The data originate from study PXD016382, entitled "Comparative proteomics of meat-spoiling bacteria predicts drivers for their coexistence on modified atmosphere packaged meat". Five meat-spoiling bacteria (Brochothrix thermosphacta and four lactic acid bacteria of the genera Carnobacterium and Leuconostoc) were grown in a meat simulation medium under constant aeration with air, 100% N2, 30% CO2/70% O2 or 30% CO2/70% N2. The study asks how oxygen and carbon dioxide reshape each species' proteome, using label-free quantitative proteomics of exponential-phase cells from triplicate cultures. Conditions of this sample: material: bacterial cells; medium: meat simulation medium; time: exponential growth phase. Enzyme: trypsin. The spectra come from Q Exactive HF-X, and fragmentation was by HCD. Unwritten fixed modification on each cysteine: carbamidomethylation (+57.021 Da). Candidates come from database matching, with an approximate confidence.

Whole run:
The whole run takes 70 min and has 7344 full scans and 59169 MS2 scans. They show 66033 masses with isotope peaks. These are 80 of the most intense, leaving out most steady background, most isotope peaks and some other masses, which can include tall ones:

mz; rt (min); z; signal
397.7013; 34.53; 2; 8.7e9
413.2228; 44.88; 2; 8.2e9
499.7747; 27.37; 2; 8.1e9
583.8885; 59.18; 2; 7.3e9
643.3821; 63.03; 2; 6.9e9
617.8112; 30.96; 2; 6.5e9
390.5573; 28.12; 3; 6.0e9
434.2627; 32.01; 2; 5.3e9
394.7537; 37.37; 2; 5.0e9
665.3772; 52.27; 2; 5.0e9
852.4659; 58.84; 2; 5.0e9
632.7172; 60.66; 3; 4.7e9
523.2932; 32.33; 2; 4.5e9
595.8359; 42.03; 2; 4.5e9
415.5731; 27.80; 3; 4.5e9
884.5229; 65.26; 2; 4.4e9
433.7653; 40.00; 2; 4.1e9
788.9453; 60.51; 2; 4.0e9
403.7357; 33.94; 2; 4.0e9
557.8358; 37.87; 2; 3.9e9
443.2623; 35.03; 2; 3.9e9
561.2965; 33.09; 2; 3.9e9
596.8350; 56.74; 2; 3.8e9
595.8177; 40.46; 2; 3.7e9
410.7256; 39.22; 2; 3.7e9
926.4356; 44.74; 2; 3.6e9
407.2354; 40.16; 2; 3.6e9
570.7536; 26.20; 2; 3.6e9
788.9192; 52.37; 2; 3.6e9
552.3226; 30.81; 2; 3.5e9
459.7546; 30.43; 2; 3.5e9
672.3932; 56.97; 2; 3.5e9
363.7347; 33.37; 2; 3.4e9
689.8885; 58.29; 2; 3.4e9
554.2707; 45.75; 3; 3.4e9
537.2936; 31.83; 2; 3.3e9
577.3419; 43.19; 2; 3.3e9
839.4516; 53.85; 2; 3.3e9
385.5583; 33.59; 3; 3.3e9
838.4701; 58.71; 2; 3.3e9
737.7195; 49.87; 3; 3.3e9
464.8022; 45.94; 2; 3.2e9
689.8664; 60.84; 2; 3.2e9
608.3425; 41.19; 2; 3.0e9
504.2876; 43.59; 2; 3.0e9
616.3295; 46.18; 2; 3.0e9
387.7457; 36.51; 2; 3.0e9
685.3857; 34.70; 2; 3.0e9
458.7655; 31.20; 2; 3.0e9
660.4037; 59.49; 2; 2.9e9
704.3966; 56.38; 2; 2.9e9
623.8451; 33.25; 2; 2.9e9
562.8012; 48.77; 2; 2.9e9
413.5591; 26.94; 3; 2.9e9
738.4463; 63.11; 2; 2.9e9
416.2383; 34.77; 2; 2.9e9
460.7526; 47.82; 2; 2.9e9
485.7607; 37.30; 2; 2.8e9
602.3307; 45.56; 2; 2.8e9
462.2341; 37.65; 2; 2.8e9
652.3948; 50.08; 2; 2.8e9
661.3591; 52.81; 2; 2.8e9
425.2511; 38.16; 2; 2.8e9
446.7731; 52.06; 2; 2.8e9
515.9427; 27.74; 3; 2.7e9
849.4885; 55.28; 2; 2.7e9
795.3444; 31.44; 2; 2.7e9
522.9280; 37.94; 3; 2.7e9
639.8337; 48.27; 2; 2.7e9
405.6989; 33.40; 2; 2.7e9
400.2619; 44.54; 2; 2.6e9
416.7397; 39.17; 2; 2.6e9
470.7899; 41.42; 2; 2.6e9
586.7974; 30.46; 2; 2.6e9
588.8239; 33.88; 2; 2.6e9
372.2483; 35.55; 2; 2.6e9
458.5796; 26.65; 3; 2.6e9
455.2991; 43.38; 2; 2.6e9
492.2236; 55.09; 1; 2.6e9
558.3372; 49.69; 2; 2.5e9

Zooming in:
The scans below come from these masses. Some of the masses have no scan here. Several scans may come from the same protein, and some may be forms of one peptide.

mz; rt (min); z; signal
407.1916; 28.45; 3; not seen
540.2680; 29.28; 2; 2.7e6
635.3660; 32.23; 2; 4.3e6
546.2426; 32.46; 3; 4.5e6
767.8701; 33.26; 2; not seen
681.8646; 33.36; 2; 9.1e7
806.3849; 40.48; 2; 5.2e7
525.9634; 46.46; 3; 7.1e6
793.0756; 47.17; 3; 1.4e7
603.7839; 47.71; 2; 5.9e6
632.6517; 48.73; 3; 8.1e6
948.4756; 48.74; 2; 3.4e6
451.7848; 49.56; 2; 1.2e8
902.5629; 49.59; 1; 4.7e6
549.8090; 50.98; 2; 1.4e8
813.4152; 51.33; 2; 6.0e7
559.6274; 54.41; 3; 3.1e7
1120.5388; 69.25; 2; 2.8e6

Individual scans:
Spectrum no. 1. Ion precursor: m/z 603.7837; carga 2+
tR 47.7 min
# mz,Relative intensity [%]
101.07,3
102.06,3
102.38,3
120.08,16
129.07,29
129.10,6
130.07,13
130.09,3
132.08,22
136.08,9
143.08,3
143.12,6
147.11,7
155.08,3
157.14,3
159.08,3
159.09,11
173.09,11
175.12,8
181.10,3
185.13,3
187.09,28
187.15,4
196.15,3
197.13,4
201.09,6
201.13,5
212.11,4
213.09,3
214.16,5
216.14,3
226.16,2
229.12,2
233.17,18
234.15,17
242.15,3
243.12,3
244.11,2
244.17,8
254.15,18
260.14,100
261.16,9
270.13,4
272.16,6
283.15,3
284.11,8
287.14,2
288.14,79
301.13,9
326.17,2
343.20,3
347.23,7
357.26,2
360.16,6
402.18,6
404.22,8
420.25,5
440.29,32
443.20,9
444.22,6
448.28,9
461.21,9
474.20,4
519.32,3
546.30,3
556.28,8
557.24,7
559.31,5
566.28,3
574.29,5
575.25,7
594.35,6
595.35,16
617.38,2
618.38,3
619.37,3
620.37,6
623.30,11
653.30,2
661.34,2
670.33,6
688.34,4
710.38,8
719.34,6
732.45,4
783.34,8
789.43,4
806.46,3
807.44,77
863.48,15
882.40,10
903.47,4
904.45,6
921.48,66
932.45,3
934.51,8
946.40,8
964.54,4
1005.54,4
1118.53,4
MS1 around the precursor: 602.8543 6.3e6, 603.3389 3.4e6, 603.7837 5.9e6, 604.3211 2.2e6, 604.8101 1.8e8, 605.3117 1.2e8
Assignment: LFYCGPM[+15.9949]FR
Match probability: 90%
Lower-ranked matches: n/a
From: Histidine--tRNA ligase (hisS, A0A1D2L7L8)
Identified fragments: y1 (175.12), y4 (566.28), y5 (623.30), y6 (783.34), y7 (946.40), b2 (261.16), y5-64 (559.31), y6-64 (719.34), y7-64 (882.40), a2 (233.17), Imm-F (120.08), Imm-Y (136.08)
Probably co-isolated: GTLAGWTVSVSK, 2+, precursor 603.34. Ions: y1 (147.11), b2 (159.08), y2 (234.15), b3 (272.16), b4 (343.20), y4 (420.25), y5 (519.32), y6 (620.37), y7 (806.46), y8 (863.48), y9 (934.51)

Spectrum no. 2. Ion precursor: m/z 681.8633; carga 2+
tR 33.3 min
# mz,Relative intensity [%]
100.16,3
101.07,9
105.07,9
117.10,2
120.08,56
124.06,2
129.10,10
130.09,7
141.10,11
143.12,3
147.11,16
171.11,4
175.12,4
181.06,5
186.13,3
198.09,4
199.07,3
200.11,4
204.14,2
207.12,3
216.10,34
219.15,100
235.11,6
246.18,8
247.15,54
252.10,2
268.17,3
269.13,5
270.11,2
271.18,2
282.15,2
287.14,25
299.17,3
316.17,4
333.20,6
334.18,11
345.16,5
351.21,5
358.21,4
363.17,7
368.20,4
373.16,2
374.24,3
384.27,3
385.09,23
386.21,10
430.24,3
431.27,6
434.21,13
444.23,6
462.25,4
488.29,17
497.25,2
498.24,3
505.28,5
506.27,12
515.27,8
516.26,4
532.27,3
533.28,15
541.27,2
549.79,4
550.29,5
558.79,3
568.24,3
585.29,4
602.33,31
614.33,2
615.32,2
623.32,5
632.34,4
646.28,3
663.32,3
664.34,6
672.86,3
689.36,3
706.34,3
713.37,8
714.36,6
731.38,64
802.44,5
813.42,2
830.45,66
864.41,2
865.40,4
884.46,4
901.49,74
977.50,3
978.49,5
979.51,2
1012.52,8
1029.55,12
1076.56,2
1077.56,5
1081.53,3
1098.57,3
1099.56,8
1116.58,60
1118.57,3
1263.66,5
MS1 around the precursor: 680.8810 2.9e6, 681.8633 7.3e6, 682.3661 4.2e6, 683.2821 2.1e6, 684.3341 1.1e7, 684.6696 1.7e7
Assignment: VFSQAVENGGQVK
Match probability: 99%
Lower-ranked matches: n/a
From: Aspartate--tRNA ligase (aspS, A0A1D2K775)
Identified fragments: y1 (147.11), y2 (246.18), y3 (374.24), y4 (431.27), y5 (488.29), y6 (602.33), y7 (731.38), y8 (830.45), y9 (901.49), y10 (1029.55), y11 (1116.58), y11^2 (558.79), y12 (1263.66), b2 (247.15), b3 (334.18), b5 (533.28), y1-18 (129.10), y1-17 (130.09), y7-18 (713.37), y8-17 (813.42), y9-17 (884.46), y10-17 (1012.52), y10-18^2 (506.27), y11-18 (1098.57), y11-17 (1099.56), y11-18^2 (549.79), y12-18^2 (623.32), b3-18 (316.17), b4-18 (444.23), b5-17 (516.26), b6-18 (614.33), b6-17 (615.32), a2 (219.15), a5 (505.28), precursor-18^2 (672.86), int. AV-28 (143.12), int. AV (171.11), int. SQ-18 (198.09), int. QA (200.11), int. FS-28 (207.12), int. SQ (216.10), int. FS (235.11), int. SQA-18 (269.13), int. SQA (287.14), int. QAV (299.17), int. FSQ-18 (345.16), int. FSQ (363.17), int. SQAV (386.21), int. FSQA (434.21), Imm-Q (101.07), Imm-F (120.08), y11-18^2 isotope (550.29)

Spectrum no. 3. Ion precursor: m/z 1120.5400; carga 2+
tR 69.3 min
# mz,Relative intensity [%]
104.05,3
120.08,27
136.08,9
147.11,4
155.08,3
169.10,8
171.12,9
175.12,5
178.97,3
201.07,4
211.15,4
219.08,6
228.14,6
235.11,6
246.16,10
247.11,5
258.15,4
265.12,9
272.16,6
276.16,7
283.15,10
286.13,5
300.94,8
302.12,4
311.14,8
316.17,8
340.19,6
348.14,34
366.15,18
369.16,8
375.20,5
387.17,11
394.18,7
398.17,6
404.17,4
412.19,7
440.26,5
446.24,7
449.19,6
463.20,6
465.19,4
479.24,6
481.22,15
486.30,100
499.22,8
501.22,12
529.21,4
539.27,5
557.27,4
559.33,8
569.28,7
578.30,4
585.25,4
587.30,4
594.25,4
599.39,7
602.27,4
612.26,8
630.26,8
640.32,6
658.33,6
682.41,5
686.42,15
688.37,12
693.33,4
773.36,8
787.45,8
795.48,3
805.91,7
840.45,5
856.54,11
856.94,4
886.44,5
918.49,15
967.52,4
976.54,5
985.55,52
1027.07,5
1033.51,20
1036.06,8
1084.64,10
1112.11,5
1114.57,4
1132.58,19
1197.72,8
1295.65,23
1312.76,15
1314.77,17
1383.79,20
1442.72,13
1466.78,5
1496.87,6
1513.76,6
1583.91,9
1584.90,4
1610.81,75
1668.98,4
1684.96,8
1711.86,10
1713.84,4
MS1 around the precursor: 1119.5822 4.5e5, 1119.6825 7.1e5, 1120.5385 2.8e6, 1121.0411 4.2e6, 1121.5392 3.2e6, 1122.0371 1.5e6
Assignment: MSFYTPAFYVDMVELAEAR
Match probability: 99%
Lower-ranked matches: n/a
From: Hydroxymethylglutaryl-CoA synthase (mvaS, A0A1D2L756)
Identified fragments: y1 (175.12), y2 (246.16), y3 (375.20), y4 (446.24), y5 (559.33), y6 (688.37), y7 (787.45), y8 (918.49), y9 (1033.51), y10 (1132.58), y11 (1295.65), y12 (1442.72), y13 (1513.76), y14 (1610.81), y14^2 (805.91), y15 (1711.86), b2 (219.08), b3 (366.15), b4 (529.21), b5 (630.26), y10-18 (1114.57), b2-18 (201.07), b3-18 (348.14), b5-18 (612.26), a4 (501.22), a5 (602.27), int. PAF (316.17), int. FYT-18 (394.18), int. SFY (398.17), int. FYT (412.19), int. PAFY (479.24), int. SFYT (499.22), int. PAFYV (578.30), int. PAFYVD (693.33), Imm-M (104.05), Imm-F (120.08), Imm-Y (136.08)
Probably co-isolated: VATPGMTSIADLVEGLSIPIEK, 2+, precursor 1121.12. Ions: y1 (147.11), b2 (171.12), b3 (272.16), y2 (276.16), y4 (486.30), y5 (599.39), b7 (658.33), y6 (686.42), y10 (1084.64), y11 (1197.72), y12 (1312.76), y13 (1383.79), y14 (1496.87), y15 (1583.91), y16 (1684.96)

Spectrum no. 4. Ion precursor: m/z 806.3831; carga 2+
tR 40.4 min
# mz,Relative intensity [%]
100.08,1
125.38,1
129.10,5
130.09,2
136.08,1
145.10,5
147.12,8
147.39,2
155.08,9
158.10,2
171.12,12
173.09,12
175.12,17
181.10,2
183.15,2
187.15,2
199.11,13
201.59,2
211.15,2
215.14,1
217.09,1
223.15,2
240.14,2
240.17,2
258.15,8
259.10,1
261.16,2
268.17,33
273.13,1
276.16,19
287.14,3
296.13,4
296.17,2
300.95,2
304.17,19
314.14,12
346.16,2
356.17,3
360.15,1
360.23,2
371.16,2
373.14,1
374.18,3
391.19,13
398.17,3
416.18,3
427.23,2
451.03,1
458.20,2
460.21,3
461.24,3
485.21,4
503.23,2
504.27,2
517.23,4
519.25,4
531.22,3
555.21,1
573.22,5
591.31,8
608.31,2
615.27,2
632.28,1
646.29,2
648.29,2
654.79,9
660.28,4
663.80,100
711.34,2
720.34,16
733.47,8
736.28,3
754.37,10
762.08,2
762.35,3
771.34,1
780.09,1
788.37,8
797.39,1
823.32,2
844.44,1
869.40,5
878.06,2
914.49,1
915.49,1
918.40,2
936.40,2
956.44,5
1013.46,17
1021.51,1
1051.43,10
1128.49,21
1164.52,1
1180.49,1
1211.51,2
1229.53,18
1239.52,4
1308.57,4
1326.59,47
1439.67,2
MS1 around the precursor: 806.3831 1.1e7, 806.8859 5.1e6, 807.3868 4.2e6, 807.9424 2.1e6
Assignment: ATLPTDGSDYSIDEK
Match probability: 99%
Lower-ranked matches: n/a
From: Hydroxymethylglutaryl-CoA synthase (mvaS, A0A1D2L756)
Identified fragments: y1 (147.12), y2 (276.16), y3 (391.19), y4 (504.27), y5 (591.31), y6 (754.37), y7 (869.40), y8 (956.44), y9 (1013.46), y10 (1128.49), y11 (1229.53), y11^2 (615.27), y12 (1326.59), y12^2 (663.80), y13 (1439.67), y13^2 (720.34), b2 (173.09), y1-18 (129.10), y1-17 (130.09), y2-18 (258.15), y12-18 (1308.57), y12-18^2 (654.79), y13-18^2 (711.34), y14-17^2 (762.35), b2-18 (155.08), b3-18 (268.17), a2 (145.10), int. PT-28 (171.12), int. PT-18 (181.10), int. LP-28 (183.15), int. TL-28 (187.15), int. PT (199.11), int. LP (211.15), int. TL (215.14), int. TD (217.09), int. PTD-18 (296.13), int. PTD (314.14), int. PTDG (371.16), int. LPTD (427.23), int. PTDGS (458.20), int. PTDGSD (573.22), Imm-Y (136.08)

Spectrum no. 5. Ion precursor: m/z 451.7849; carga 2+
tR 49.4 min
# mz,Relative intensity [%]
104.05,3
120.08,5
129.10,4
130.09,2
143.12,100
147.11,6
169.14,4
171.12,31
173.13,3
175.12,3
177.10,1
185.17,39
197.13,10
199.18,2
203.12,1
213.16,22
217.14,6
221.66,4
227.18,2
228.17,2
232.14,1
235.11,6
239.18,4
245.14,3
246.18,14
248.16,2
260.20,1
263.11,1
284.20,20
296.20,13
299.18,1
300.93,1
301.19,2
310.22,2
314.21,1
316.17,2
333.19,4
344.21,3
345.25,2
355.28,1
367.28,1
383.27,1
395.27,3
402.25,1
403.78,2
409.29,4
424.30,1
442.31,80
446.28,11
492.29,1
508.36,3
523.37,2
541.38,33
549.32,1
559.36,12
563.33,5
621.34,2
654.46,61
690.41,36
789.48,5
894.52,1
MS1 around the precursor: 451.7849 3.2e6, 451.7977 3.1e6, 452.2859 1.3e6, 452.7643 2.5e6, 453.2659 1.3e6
Assignment: IVMLLTGR
Match probability: 99%
Lower-ranked matches: n/a
From: Aspartate--tRNA ligase (aspS, A0A1D2K775)
Identified fragments: y1 (175.12), y2 (232.14), y3 (333.19), y4 (446.28), y5 (559.36), y6 (690.41), y7 (789.48), b2 (213.16), b3 (344.21), y3-17 (316.17), a2 (185.17), Imm-M (104.05)

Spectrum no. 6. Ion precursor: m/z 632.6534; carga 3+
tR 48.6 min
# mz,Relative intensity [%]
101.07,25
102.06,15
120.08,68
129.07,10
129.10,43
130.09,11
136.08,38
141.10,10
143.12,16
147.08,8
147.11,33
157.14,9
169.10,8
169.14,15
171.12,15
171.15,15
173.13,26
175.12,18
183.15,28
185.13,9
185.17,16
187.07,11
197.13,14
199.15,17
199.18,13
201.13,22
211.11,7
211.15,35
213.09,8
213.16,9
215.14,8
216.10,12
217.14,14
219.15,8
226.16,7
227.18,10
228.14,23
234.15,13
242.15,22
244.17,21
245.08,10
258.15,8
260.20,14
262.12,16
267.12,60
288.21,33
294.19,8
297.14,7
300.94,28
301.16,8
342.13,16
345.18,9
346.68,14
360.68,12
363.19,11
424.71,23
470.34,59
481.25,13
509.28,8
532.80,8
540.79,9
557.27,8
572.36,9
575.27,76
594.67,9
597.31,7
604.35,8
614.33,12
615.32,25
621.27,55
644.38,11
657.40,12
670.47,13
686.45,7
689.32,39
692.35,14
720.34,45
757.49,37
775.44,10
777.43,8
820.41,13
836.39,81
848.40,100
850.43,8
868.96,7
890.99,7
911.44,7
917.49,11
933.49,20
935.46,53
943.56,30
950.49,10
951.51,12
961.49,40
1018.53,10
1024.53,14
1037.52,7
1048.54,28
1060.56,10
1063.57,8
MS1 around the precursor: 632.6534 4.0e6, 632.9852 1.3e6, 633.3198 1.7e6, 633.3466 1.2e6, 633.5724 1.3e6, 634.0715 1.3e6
Assignment: DREGYVQIVFNPDESK
Match probability: 99%
Lower-ranked matches: n/a
From: Aspartate--tRNA ligase (aspS, A0A1D2K775)
Identified fragments: y1 (147.11), y2 (234.15), y3 (363.19), y5 (575.27), y6 (689.32), y7 (836.39), y8 (935.46), y9 (1048.54), b5 (621.27), b6 (720.34), b6^2 (360.68), b7 (848.40), b7^2 (424.71), b8 (961.49), b8^2 (481.25), b9 (1060.56), y1-18 (129.10), y1-17 (130.09), y3-18 (345.18), y5-18 (557.27), a6 (692.35), a7 (820.41), a8 (933.49), int. PDE (342.13), Imm-Q (101.07), Imm-E (102.06), Imm-F (120.08), Imm-Y (136.08)

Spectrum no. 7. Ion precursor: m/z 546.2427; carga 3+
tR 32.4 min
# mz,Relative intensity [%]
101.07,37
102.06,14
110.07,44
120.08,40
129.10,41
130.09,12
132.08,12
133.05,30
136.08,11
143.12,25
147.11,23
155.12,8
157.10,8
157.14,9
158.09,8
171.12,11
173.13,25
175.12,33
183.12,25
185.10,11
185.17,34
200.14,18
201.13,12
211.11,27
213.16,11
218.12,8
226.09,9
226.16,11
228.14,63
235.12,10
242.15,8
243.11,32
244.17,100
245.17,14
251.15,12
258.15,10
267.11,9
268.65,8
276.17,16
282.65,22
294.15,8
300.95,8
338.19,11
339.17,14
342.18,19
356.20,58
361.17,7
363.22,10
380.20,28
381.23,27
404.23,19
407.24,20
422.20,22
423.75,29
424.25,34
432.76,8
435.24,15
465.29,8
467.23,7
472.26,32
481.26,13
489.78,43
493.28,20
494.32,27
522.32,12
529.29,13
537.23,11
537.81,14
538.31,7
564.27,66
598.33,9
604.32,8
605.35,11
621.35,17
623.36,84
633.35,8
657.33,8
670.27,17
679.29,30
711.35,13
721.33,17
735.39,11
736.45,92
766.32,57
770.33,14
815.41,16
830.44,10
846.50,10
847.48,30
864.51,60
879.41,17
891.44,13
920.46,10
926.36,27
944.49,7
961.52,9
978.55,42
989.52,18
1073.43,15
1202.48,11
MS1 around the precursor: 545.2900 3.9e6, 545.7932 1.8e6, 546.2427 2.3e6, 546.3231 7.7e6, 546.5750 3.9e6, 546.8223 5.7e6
Assignment: PSIHEFCSDCQTR
Match probability: 99%
Lower-ranked matches: n/a
From: Histidine--tRNA ligase (hisS, A0A1D2L7L8)
Identified fragments: y1 (175.12), y2 (276.17), y3 (404.23), y4 (564.27), y5 (679.29), y6 (766.32), y7 (926.36), y8 (1073.43), y9 (1202.48), y10^2 (670.27), y12^2 (770.33), b2 (185.10), b4 (435.24), b4^2 (218.12), b5^2 (282.65), b6 (711.35), b9^2 (537.23), y1-17 (158.09), a2 (157.10), int. SIH (338.19), int. IHE (380.20), int. SIHE (467.23), Imm-Q (101.07), Imm-E (102.06), Imm-H (110.07), Imm-F (120.08), Imm-C(cam) (133.05)

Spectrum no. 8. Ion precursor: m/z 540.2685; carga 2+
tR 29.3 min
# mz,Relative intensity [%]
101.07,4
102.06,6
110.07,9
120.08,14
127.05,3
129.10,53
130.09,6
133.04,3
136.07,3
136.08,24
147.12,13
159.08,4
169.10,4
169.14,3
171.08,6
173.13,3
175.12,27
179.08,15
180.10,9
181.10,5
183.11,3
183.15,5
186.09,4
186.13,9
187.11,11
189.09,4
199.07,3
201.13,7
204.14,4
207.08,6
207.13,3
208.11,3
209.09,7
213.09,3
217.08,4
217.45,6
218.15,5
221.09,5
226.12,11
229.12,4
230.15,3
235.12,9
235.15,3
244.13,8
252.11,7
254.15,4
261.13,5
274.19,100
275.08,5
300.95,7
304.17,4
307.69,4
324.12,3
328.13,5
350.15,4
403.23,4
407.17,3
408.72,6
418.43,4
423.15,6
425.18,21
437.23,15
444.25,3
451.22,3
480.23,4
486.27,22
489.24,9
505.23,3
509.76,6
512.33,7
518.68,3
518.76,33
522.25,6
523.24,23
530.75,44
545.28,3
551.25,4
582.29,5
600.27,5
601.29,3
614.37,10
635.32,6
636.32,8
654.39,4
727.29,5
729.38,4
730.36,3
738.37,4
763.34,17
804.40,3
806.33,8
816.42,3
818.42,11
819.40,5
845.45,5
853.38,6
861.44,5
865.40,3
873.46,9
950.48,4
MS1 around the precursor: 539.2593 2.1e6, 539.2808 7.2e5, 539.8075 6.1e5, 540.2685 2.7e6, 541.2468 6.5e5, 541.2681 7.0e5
Assignment: [+43.0058]-YGSDKPDVR
Match probability: 85%
Lower-ranked matches: n/a
From: Aspartate--tRNA ligase (aspS, A0A1D2K775)
Identified fragments: y1 (175.12), y2 (274.19), y4 (486.27), y5 (614.37), y5^2 (307.69), y7 (816.42), y7^2 (408.72), y8 (873.46), y8^2 (437.23), b1 (207.08), b7 (806.33), a1 (179.08), Imm-Y (136.08)

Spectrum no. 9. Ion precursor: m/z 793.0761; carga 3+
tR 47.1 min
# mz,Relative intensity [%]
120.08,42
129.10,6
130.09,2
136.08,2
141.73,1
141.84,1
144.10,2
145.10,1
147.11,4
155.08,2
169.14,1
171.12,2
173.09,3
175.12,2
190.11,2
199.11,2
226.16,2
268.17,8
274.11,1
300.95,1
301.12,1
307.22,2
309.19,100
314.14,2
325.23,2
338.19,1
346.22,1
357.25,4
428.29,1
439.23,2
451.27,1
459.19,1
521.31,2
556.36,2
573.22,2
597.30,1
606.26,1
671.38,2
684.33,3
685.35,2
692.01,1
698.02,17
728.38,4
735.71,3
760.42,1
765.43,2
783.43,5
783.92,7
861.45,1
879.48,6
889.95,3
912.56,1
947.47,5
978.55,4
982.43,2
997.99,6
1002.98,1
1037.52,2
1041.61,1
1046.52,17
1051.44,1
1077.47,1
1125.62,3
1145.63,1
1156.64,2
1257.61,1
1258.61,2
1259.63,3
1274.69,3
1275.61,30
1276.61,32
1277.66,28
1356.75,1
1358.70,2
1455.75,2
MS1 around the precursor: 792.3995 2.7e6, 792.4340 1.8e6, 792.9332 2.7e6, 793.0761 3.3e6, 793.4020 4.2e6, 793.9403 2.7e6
Against scan 4, the neutral mass is about 765.45 Da heavier. Shared peaks include that scan's b2 and y1. Shifted by that mass, divided by the ion's charge: scan 4's y2 to 1041.61 (y9 here), y3 to 1156.64 (y10 here), y5 to 1356.75 (y12 here), y11^2 to 997.99 (y18^2 here), y12^2 to 1046.52 (y19^2 here).
Assignment: ATLPTDGSDYSIDEKLDQAPIK
Match probability: 99%
Lower-ranked matches: n/a
From: Hydroxymethylglutaryl-CoA synthase (mvaS, A0A1D2L756)
Identified fragments: y1 (147.11), y3 (357.25), y4 (428.29), y5 (556.36), y6 (671.38), y8 (912.56), y9 (1041.61), y9^2 (521.31), y10 (1156.64), y12 (1356.75), y13^2 (760.42), y15^2 (861.45), y16^2 (889.95), y17^2 (947.47), y18^2 (997.99), y19^2 (1046.52), y19^3 (698.02), y20^3 (735.71), b2 (173.09), y1-18 (129.10), y1-17 (130.09), y19-18^2 (1037.52), b2-18 (155.08), b3-18 (268.17), a2 (145.10), Imm-Y (136.08)

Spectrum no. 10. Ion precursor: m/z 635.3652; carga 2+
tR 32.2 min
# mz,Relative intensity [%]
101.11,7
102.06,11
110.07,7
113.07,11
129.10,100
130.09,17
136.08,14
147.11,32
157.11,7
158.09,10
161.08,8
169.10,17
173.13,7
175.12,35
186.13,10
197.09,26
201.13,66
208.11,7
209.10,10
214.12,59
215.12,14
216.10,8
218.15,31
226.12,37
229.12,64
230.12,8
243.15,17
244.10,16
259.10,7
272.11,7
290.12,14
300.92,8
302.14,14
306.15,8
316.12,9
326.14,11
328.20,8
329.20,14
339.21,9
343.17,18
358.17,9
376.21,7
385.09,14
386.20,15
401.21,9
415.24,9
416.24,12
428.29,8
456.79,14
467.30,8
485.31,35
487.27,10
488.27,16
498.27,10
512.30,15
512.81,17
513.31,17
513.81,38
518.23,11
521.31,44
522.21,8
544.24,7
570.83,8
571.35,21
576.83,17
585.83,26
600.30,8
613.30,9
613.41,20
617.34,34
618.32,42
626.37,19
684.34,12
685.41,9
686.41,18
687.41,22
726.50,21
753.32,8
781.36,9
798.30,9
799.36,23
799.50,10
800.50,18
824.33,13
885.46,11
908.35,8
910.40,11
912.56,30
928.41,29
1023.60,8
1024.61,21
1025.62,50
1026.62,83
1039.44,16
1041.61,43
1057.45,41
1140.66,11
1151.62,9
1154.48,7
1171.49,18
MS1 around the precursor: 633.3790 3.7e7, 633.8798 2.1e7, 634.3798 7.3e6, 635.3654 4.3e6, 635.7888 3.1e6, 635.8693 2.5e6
Assignment: VEEGELKGPIAK
Match probability: 99%
Lower-ranked matches: n/a
From: Aspartate--tRNA ligase (aspS, A0A1D2K775)
Identified fragments: y1 (147.11), y2 (218.15), y4 (428.29), y5 (485.31), y6 (613.41), y7 (726.50), y9 (912.56), y9^2 (456.79), y10 (1041.61), y10^2 (521.31), y11^2 (585.83), b2 (229.12), b3 (358.17), b5 (544.24), y1-18 (129.10), y1-17 (130.09), y10-18 (1023.60), y10-18^2 (512.30), y11-18^2 (576.83), a2 (201.13), int. EEG (316.12), int. GPIA (339.21), Imm-K (101.11), Imm-E (102.06), y10-18^2 isotope (512.81), y10-18^2 2nd isotope (513.31)

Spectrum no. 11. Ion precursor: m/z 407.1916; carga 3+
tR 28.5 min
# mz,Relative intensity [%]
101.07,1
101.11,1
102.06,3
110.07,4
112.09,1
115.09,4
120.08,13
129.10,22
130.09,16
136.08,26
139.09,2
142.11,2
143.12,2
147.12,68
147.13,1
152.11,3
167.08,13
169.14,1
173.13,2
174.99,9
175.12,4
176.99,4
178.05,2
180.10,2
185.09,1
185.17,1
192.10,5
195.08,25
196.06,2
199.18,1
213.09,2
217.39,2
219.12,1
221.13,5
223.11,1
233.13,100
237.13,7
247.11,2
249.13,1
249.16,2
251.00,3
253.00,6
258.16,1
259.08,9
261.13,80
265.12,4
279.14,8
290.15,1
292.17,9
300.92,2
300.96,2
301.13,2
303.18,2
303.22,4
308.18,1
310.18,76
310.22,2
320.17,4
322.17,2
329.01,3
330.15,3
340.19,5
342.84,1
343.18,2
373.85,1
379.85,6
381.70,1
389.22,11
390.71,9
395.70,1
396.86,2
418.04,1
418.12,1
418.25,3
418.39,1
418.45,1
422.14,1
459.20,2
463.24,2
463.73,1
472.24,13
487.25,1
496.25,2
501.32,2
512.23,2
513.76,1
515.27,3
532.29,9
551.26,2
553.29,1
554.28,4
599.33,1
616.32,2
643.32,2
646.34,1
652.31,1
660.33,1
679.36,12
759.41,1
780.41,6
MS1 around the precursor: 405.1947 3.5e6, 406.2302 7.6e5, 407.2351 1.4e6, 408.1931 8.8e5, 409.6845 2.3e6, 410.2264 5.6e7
Assignment: EM[+15.9949]YTFNDRK
Match probability: 99%
Lower-ranked matches: n/a
From: Histidine--tRNA ligase (hisS, A0A1D2L7L8)
Identified fragments: y1 (147.12), y2 (303.22), y2^2 (152.11), y3 (418.25), y4 (532.29), y5 (679.36), y5^2 (340.19), y6 (780.41), y6^2 (390.71), y7^2 (472.24), y1-18 (129.10), y1-17 (130.09), y4-17 (515.27), y6-18^2 (381.70), y7-18^2 (463.24), y7-17^2 (463.73), b2-64 (213.09), b2-18 (259.08), b3-18 (422.14), a1 (102.06), Imm-K (101.11), Imm-R-17 (112.09), Imm-F (120.08), Imm-Y (136.08)

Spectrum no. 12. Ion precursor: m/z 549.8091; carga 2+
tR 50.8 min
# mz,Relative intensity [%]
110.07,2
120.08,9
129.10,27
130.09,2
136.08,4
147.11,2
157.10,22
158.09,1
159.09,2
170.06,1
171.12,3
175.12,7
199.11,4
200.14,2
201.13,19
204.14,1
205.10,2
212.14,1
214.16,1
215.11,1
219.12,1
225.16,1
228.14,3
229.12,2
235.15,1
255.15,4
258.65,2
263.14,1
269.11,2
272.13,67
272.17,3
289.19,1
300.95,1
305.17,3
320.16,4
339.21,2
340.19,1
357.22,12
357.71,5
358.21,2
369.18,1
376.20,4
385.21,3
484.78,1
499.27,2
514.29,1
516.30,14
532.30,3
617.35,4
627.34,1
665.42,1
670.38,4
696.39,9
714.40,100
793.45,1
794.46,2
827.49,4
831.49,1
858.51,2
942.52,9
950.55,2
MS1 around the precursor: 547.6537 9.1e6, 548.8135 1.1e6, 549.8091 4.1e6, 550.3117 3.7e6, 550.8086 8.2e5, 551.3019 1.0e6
Assignment: GVDIPTPFPR
Match probability: 99%
Lower-ranked matches: n/a
From: Aspartate--tRNA ligase (aspS, A0A1D2K775)
Identified fragments: y1 (175.12), y2 (272.17), y4 (516.30), y5 (617.35), y6 (714.40), y6^2 (357.71), y7 (827.49), y8 (942.52), b2 (157.10), b3 (272.13), b4 (385.21), y1-17 (158.09), y2-17 (255.15), y4-17 (499.27), y6-18 (696.39), a2 (129.10), a4 (357.22), int. PT-28 (171.12), int. PT (199.11), int. DI-28 (201.13), int. VD (215.11), int. DI (229.12), Imm-F (120.08)

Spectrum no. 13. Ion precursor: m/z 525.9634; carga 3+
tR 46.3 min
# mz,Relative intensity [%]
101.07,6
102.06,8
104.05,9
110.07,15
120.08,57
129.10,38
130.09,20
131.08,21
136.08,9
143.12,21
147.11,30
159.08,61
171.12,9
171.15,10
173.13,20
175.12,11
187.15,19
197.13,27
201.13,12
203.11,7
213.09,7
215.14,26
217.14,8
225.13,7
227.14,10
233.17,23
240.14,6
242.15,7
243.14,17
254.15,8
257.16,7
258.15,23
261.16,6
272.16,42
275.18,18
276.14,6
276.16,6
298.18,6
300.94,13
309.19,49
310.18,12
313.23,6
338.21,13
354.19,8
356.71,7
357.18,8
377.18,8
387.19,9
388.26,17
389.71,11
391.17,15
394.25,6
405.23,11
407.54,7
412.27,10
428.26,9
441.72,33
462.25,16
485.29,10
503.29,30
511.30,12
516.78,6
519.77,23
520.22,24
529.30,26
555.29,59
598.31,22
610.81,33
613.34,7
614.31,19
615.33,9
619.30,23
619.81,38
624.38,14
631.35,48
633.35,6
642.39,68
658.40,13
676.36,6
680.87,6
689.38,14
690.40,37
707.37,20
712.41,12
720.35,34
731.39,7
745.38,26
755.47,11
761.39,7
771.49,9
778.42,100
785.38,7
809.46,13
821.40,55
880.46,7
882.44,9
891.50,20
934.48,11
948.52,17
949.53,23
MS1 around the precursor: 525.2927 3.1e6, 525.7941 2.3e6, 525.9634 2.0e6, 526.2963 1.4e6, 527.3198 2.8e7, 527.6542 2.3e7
Assignment: KALDTIITTVDEEK
Match probability: 99%
Lower-ranked matches: n/a
From: Hydroxymethylglutaryl-CoA synthase (mvaS, A0A1D2L756)
Identified fragments: y1 (147.11), y3^2 (203.11), y5 (619.30), y6 (720.35), y7 (821.40), y8 (934.48), b3 (313.23), b4 (428.26), b5 (529.30), b6 (642.39), b7 (755.47), y1-18 (129.10), y1-17 (130.09), y2-18 (258.15), y3-18 (387.19), b5-18 (511.30), b6-18 (624.38), Imm-E (102.06)
Probably co-isolated: TGLFQDLQK, 2+, precursor 525.29. Ions: b2 (159.08), b3 (272.16), y2 (275.18), y3 (388.26), y4 (503.29), y5 (631.35), y6 (778.42), y7 (891.50), y8 (948.52)

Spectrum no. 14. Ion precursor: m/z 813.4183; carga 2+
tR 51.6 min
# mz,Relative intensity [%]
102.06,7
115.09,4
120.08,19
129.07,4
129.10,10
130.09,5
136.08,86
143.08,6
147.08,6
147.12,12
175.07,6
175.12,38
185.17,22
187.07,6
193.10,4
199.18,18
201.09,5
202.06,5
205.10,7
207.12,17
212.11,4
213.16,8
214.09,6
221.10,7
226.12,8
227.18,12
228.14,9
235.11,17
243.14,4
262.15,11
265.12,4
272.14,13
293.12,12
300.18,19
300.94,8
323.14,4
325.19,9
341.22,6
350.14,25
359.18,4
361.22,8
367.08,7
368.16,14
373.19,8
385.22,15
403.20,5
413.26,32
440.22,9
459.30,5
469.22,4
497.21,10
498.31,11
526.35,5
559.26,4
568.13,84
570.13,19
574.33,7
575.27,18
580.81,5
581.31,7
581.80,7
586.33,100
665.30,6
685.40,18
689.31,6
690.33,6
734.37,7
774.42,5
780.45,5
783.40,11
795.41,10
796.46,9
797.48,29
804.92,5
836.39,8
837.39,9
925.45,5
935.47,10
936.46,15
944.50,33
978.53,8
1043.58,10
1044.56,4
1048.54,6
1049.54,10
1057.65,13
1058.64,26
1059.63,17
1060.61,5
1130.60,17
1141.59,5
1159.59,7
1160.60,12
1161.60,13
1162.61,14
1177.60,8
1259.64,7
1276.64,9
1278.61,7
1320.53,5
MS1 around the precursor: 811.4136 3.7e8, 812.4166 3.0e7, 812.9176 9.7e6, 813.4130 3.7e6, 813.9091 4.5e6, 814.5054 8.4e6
Assignment: EGYVQIVFNPDESK at M+1
Match probability: 85%
Lower-ranked matches: n/a
From: Aspartate--tRNA ligase (aspS, A0A1D2K775)
Identified fragments: y1 (147.12), y5 (575.27), y7 (836.39), y8 (935.47), y9 (1048.54), b2 (187.07), b3 (350.14), y1-18 (129.10), y1-17 (130.09), b5-18 (559.26), a1 (102.06), Imm-F (120.08), Imm-Y (136.08), y7 isotope (837.39), y8 isotope (936.46), y9 isotope (1049.54)

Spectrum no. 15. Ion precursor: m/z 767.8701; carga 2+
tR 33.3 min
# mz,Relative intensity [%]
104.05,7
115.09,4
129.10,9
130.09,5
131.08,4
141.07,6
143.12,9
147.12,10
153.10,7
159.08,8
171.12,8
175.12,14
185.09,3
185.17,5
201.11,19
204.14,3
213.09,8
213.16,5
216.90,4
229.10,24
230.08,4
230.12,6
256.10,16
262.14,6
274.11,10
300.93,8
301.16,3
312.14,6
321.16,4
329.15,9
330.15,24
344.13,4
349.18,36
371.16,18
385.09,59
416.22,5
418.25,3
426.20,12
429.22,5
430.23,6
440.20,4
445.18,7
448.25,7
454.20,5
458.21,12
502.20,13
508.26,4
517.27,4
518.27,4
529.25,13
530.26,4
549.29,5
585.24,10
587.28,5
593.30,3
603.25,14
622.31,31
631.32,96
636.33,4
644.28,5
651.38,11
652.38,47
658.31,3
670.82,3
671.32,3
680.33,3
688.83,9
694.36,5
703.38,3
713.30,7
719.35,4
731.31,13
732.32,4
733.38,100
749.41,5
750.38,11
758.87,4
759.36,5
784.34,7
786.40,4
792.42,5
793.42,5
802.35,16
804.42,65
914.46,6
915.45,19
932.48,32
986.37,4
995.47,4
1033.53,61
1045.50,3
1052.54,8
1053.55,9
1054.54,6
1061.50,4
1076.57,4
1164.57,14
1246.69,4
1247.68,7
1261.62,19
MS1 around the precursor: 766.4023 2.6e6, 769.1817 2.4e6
Assignment: ASDPMTQAPSTVSDK
Match probability: 99%
Lower-ranked matches: n/a
From: Aspartate--tRNA ligase (aspS, A0A1D2K775)
Identified fragments: y1 (147.12), y2 (262.14), y3 (349.18), y4 (448.25), y5 (549.29), y6 (636.33), y7 (733.38), y8 (804.42), y9 (932.48), y10 (1033.53), y10^2 (517.27), y11 (1164.57), y12 (1261.62), y12^2 (631.32), y13^2 (688.83), b2 (159.08), b3 (274.11), b4 (371.16), b5 (502.20), b6 (603.25), b7 (731.31), b8 (802.35), y1-18 (129.10), y1-17 (130.09), y8-18 (786.40), y9-18 (914.46), y9-17 (915.45), y10-18^2 (508.26), y12-18^2 (622.31), y13-17^2 (680.33), b2-18 (141.07), b3-18 (256.10), b6-18 (585.24), b7-18 (713.30), b8-18 (784.34), a2 (131.08), int. PS (185.09), int. PM-28 (201.11), int. DP (213.09), int. PM (229.10), int. TQ (230.12), int. TQA (301.16), int. PMT (330.15), int. DPM (344.13), int. DPMT (445.18), int. PMTQ (458.21), int. PMTQA (529.25), int. PSTVSD (587.28), Imm-M (104.05)

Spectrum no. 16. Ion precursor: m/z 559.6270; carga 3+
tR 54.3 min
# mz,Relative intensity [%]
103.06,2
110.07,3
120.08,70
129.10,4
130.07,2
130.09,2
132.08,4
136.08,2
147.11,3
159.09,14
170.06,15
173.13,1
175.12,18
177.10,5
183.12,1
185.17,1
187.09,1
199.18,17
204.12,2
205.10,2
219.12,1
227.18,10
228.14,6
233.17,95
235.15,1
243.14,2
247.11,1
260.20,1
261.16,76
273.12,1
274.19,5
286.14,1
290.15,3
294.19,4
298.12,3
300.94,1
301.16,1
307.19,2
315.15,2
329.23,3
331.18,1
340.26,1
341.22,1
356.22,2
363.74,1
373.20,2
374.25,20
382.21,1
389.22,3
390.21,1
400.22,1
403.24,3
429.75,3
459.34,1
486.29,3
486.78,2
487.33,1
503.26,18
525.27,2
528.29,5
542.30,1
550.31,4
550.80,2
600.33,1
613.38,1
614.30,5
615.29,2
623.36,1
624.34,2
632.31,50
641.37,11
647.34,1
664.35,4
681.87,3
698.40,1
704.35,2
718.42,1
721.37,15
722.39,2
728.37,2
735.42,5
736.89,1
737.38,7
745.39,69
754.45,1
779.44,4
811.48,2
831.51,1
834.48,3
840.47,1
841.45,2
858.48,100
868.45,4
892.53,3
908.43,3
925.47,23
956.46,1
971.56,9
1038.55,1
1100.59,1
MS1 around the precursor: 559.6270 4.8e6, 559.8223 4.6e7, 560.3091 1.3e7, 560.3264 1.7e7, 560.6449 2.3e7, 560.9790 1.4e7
Assignment: WQYVEHVAQEIFK
Match probability: 99%
Lower-ranked matches: n/a
From: Histidine--tRNA ligase (hisS, A0A1D2L7L8)
Identified fragments: y1 (147.11), y2 (294.19), y6 (735.42), y7 (834.48), y9 (1100.59), y9^2 (550.80), y10^2 (600.33), y11^2 (681.87), b2 (315.15), y1-18 (129.10), y1-17 (130.09), y12-18^2 (736.89), y12-17^2 (737.38), b2-17 (298.12), Imm-H (110.07), Imm-F (120.08), Imm-Y (136.08), Imm-W (159.09)
Probably co-isolated: GDKVQLIGFGNFEVR, 3+, precursor 560.31. Ions: y1 (175.12), y2 (274.19), b3 (301.16), b4 (400.22), y3 (403.24), b5 (528.29), y4 (550.31), b6 (641.37), y5 (664.35), y6 (721.37), b7 (754.45), b8 (811.48), y7 (868.45), y8 (925.47), y9 (1038.55)

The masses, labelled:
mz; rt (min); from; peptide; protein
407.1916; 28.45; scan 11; EM[+15.9949]YTFNDRK; hisS
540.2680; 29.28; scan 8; [+43.0058]-YGSDKPDVR; aspS
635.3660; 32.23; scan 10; VEEGELKGPIAK; aspS
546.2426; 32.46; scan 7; PSIHEFCSDCQTR; hisS
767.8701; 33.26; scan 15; ASDPMTQAPSTVSDK; aspS
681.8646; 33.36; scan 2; VFSQAVENGGQVK; aspS
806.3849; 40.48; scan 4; ATLPTDGSDYSIDEK; mvaS
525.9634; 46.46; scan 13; KALDTIITTVDEEK; mvaS
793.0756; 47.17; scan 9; ATLPTDGSDYSIDEKLDQAPIK; mvaS
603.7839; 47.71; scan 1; LFYCGPM[+15.9949]FR; hisS
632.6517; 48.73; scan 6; DREGYVQIVFNPDESK; aspS
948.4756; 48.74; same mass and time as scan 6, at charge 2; DREGYVQIVFNPDESK; aspS
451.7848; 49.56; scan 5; IVMLLTGR; aspS
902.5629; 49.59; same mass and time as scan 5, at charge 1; IVMLLTGR; aspS
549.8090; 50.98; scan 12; GVDIPTPFPR; aspS
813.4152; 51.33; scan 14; EGYVQIVFNPDESK at M+1; aspS
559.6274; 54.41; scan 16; WQYVEHVAQEIFK; hisS
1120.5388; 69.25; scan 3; MSFYTPAFYVDMVELAEAR; mvaS

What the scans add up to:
- Scans 1, 7, 11 and 16: 4 peptides of Histidine--tRNA ligase (hisS, A0A1D2L7L8). These scans cover residues 20-32, 64-72, 105-113 and 186-198 of its 428 residues.
- Scans 2, 5, 6, 8, 10, 12, 14 and 15: 8 peptides of Aspartate--tRNA ligase (aspS, A0A1D2K775). These scans cover residues 42-57, 266-275, 285-293, 312-324, 360-371, 540-547 and 562-576 of its 590 residues.
- Scans 3, 4, 9 and 13: 4 peptides of Hydroxymethylglutaryl-CoA synthase (mvaS, A0A1D2L756). These scans cover residues 8-26, 242-255 and 353-374 of its 388 residues.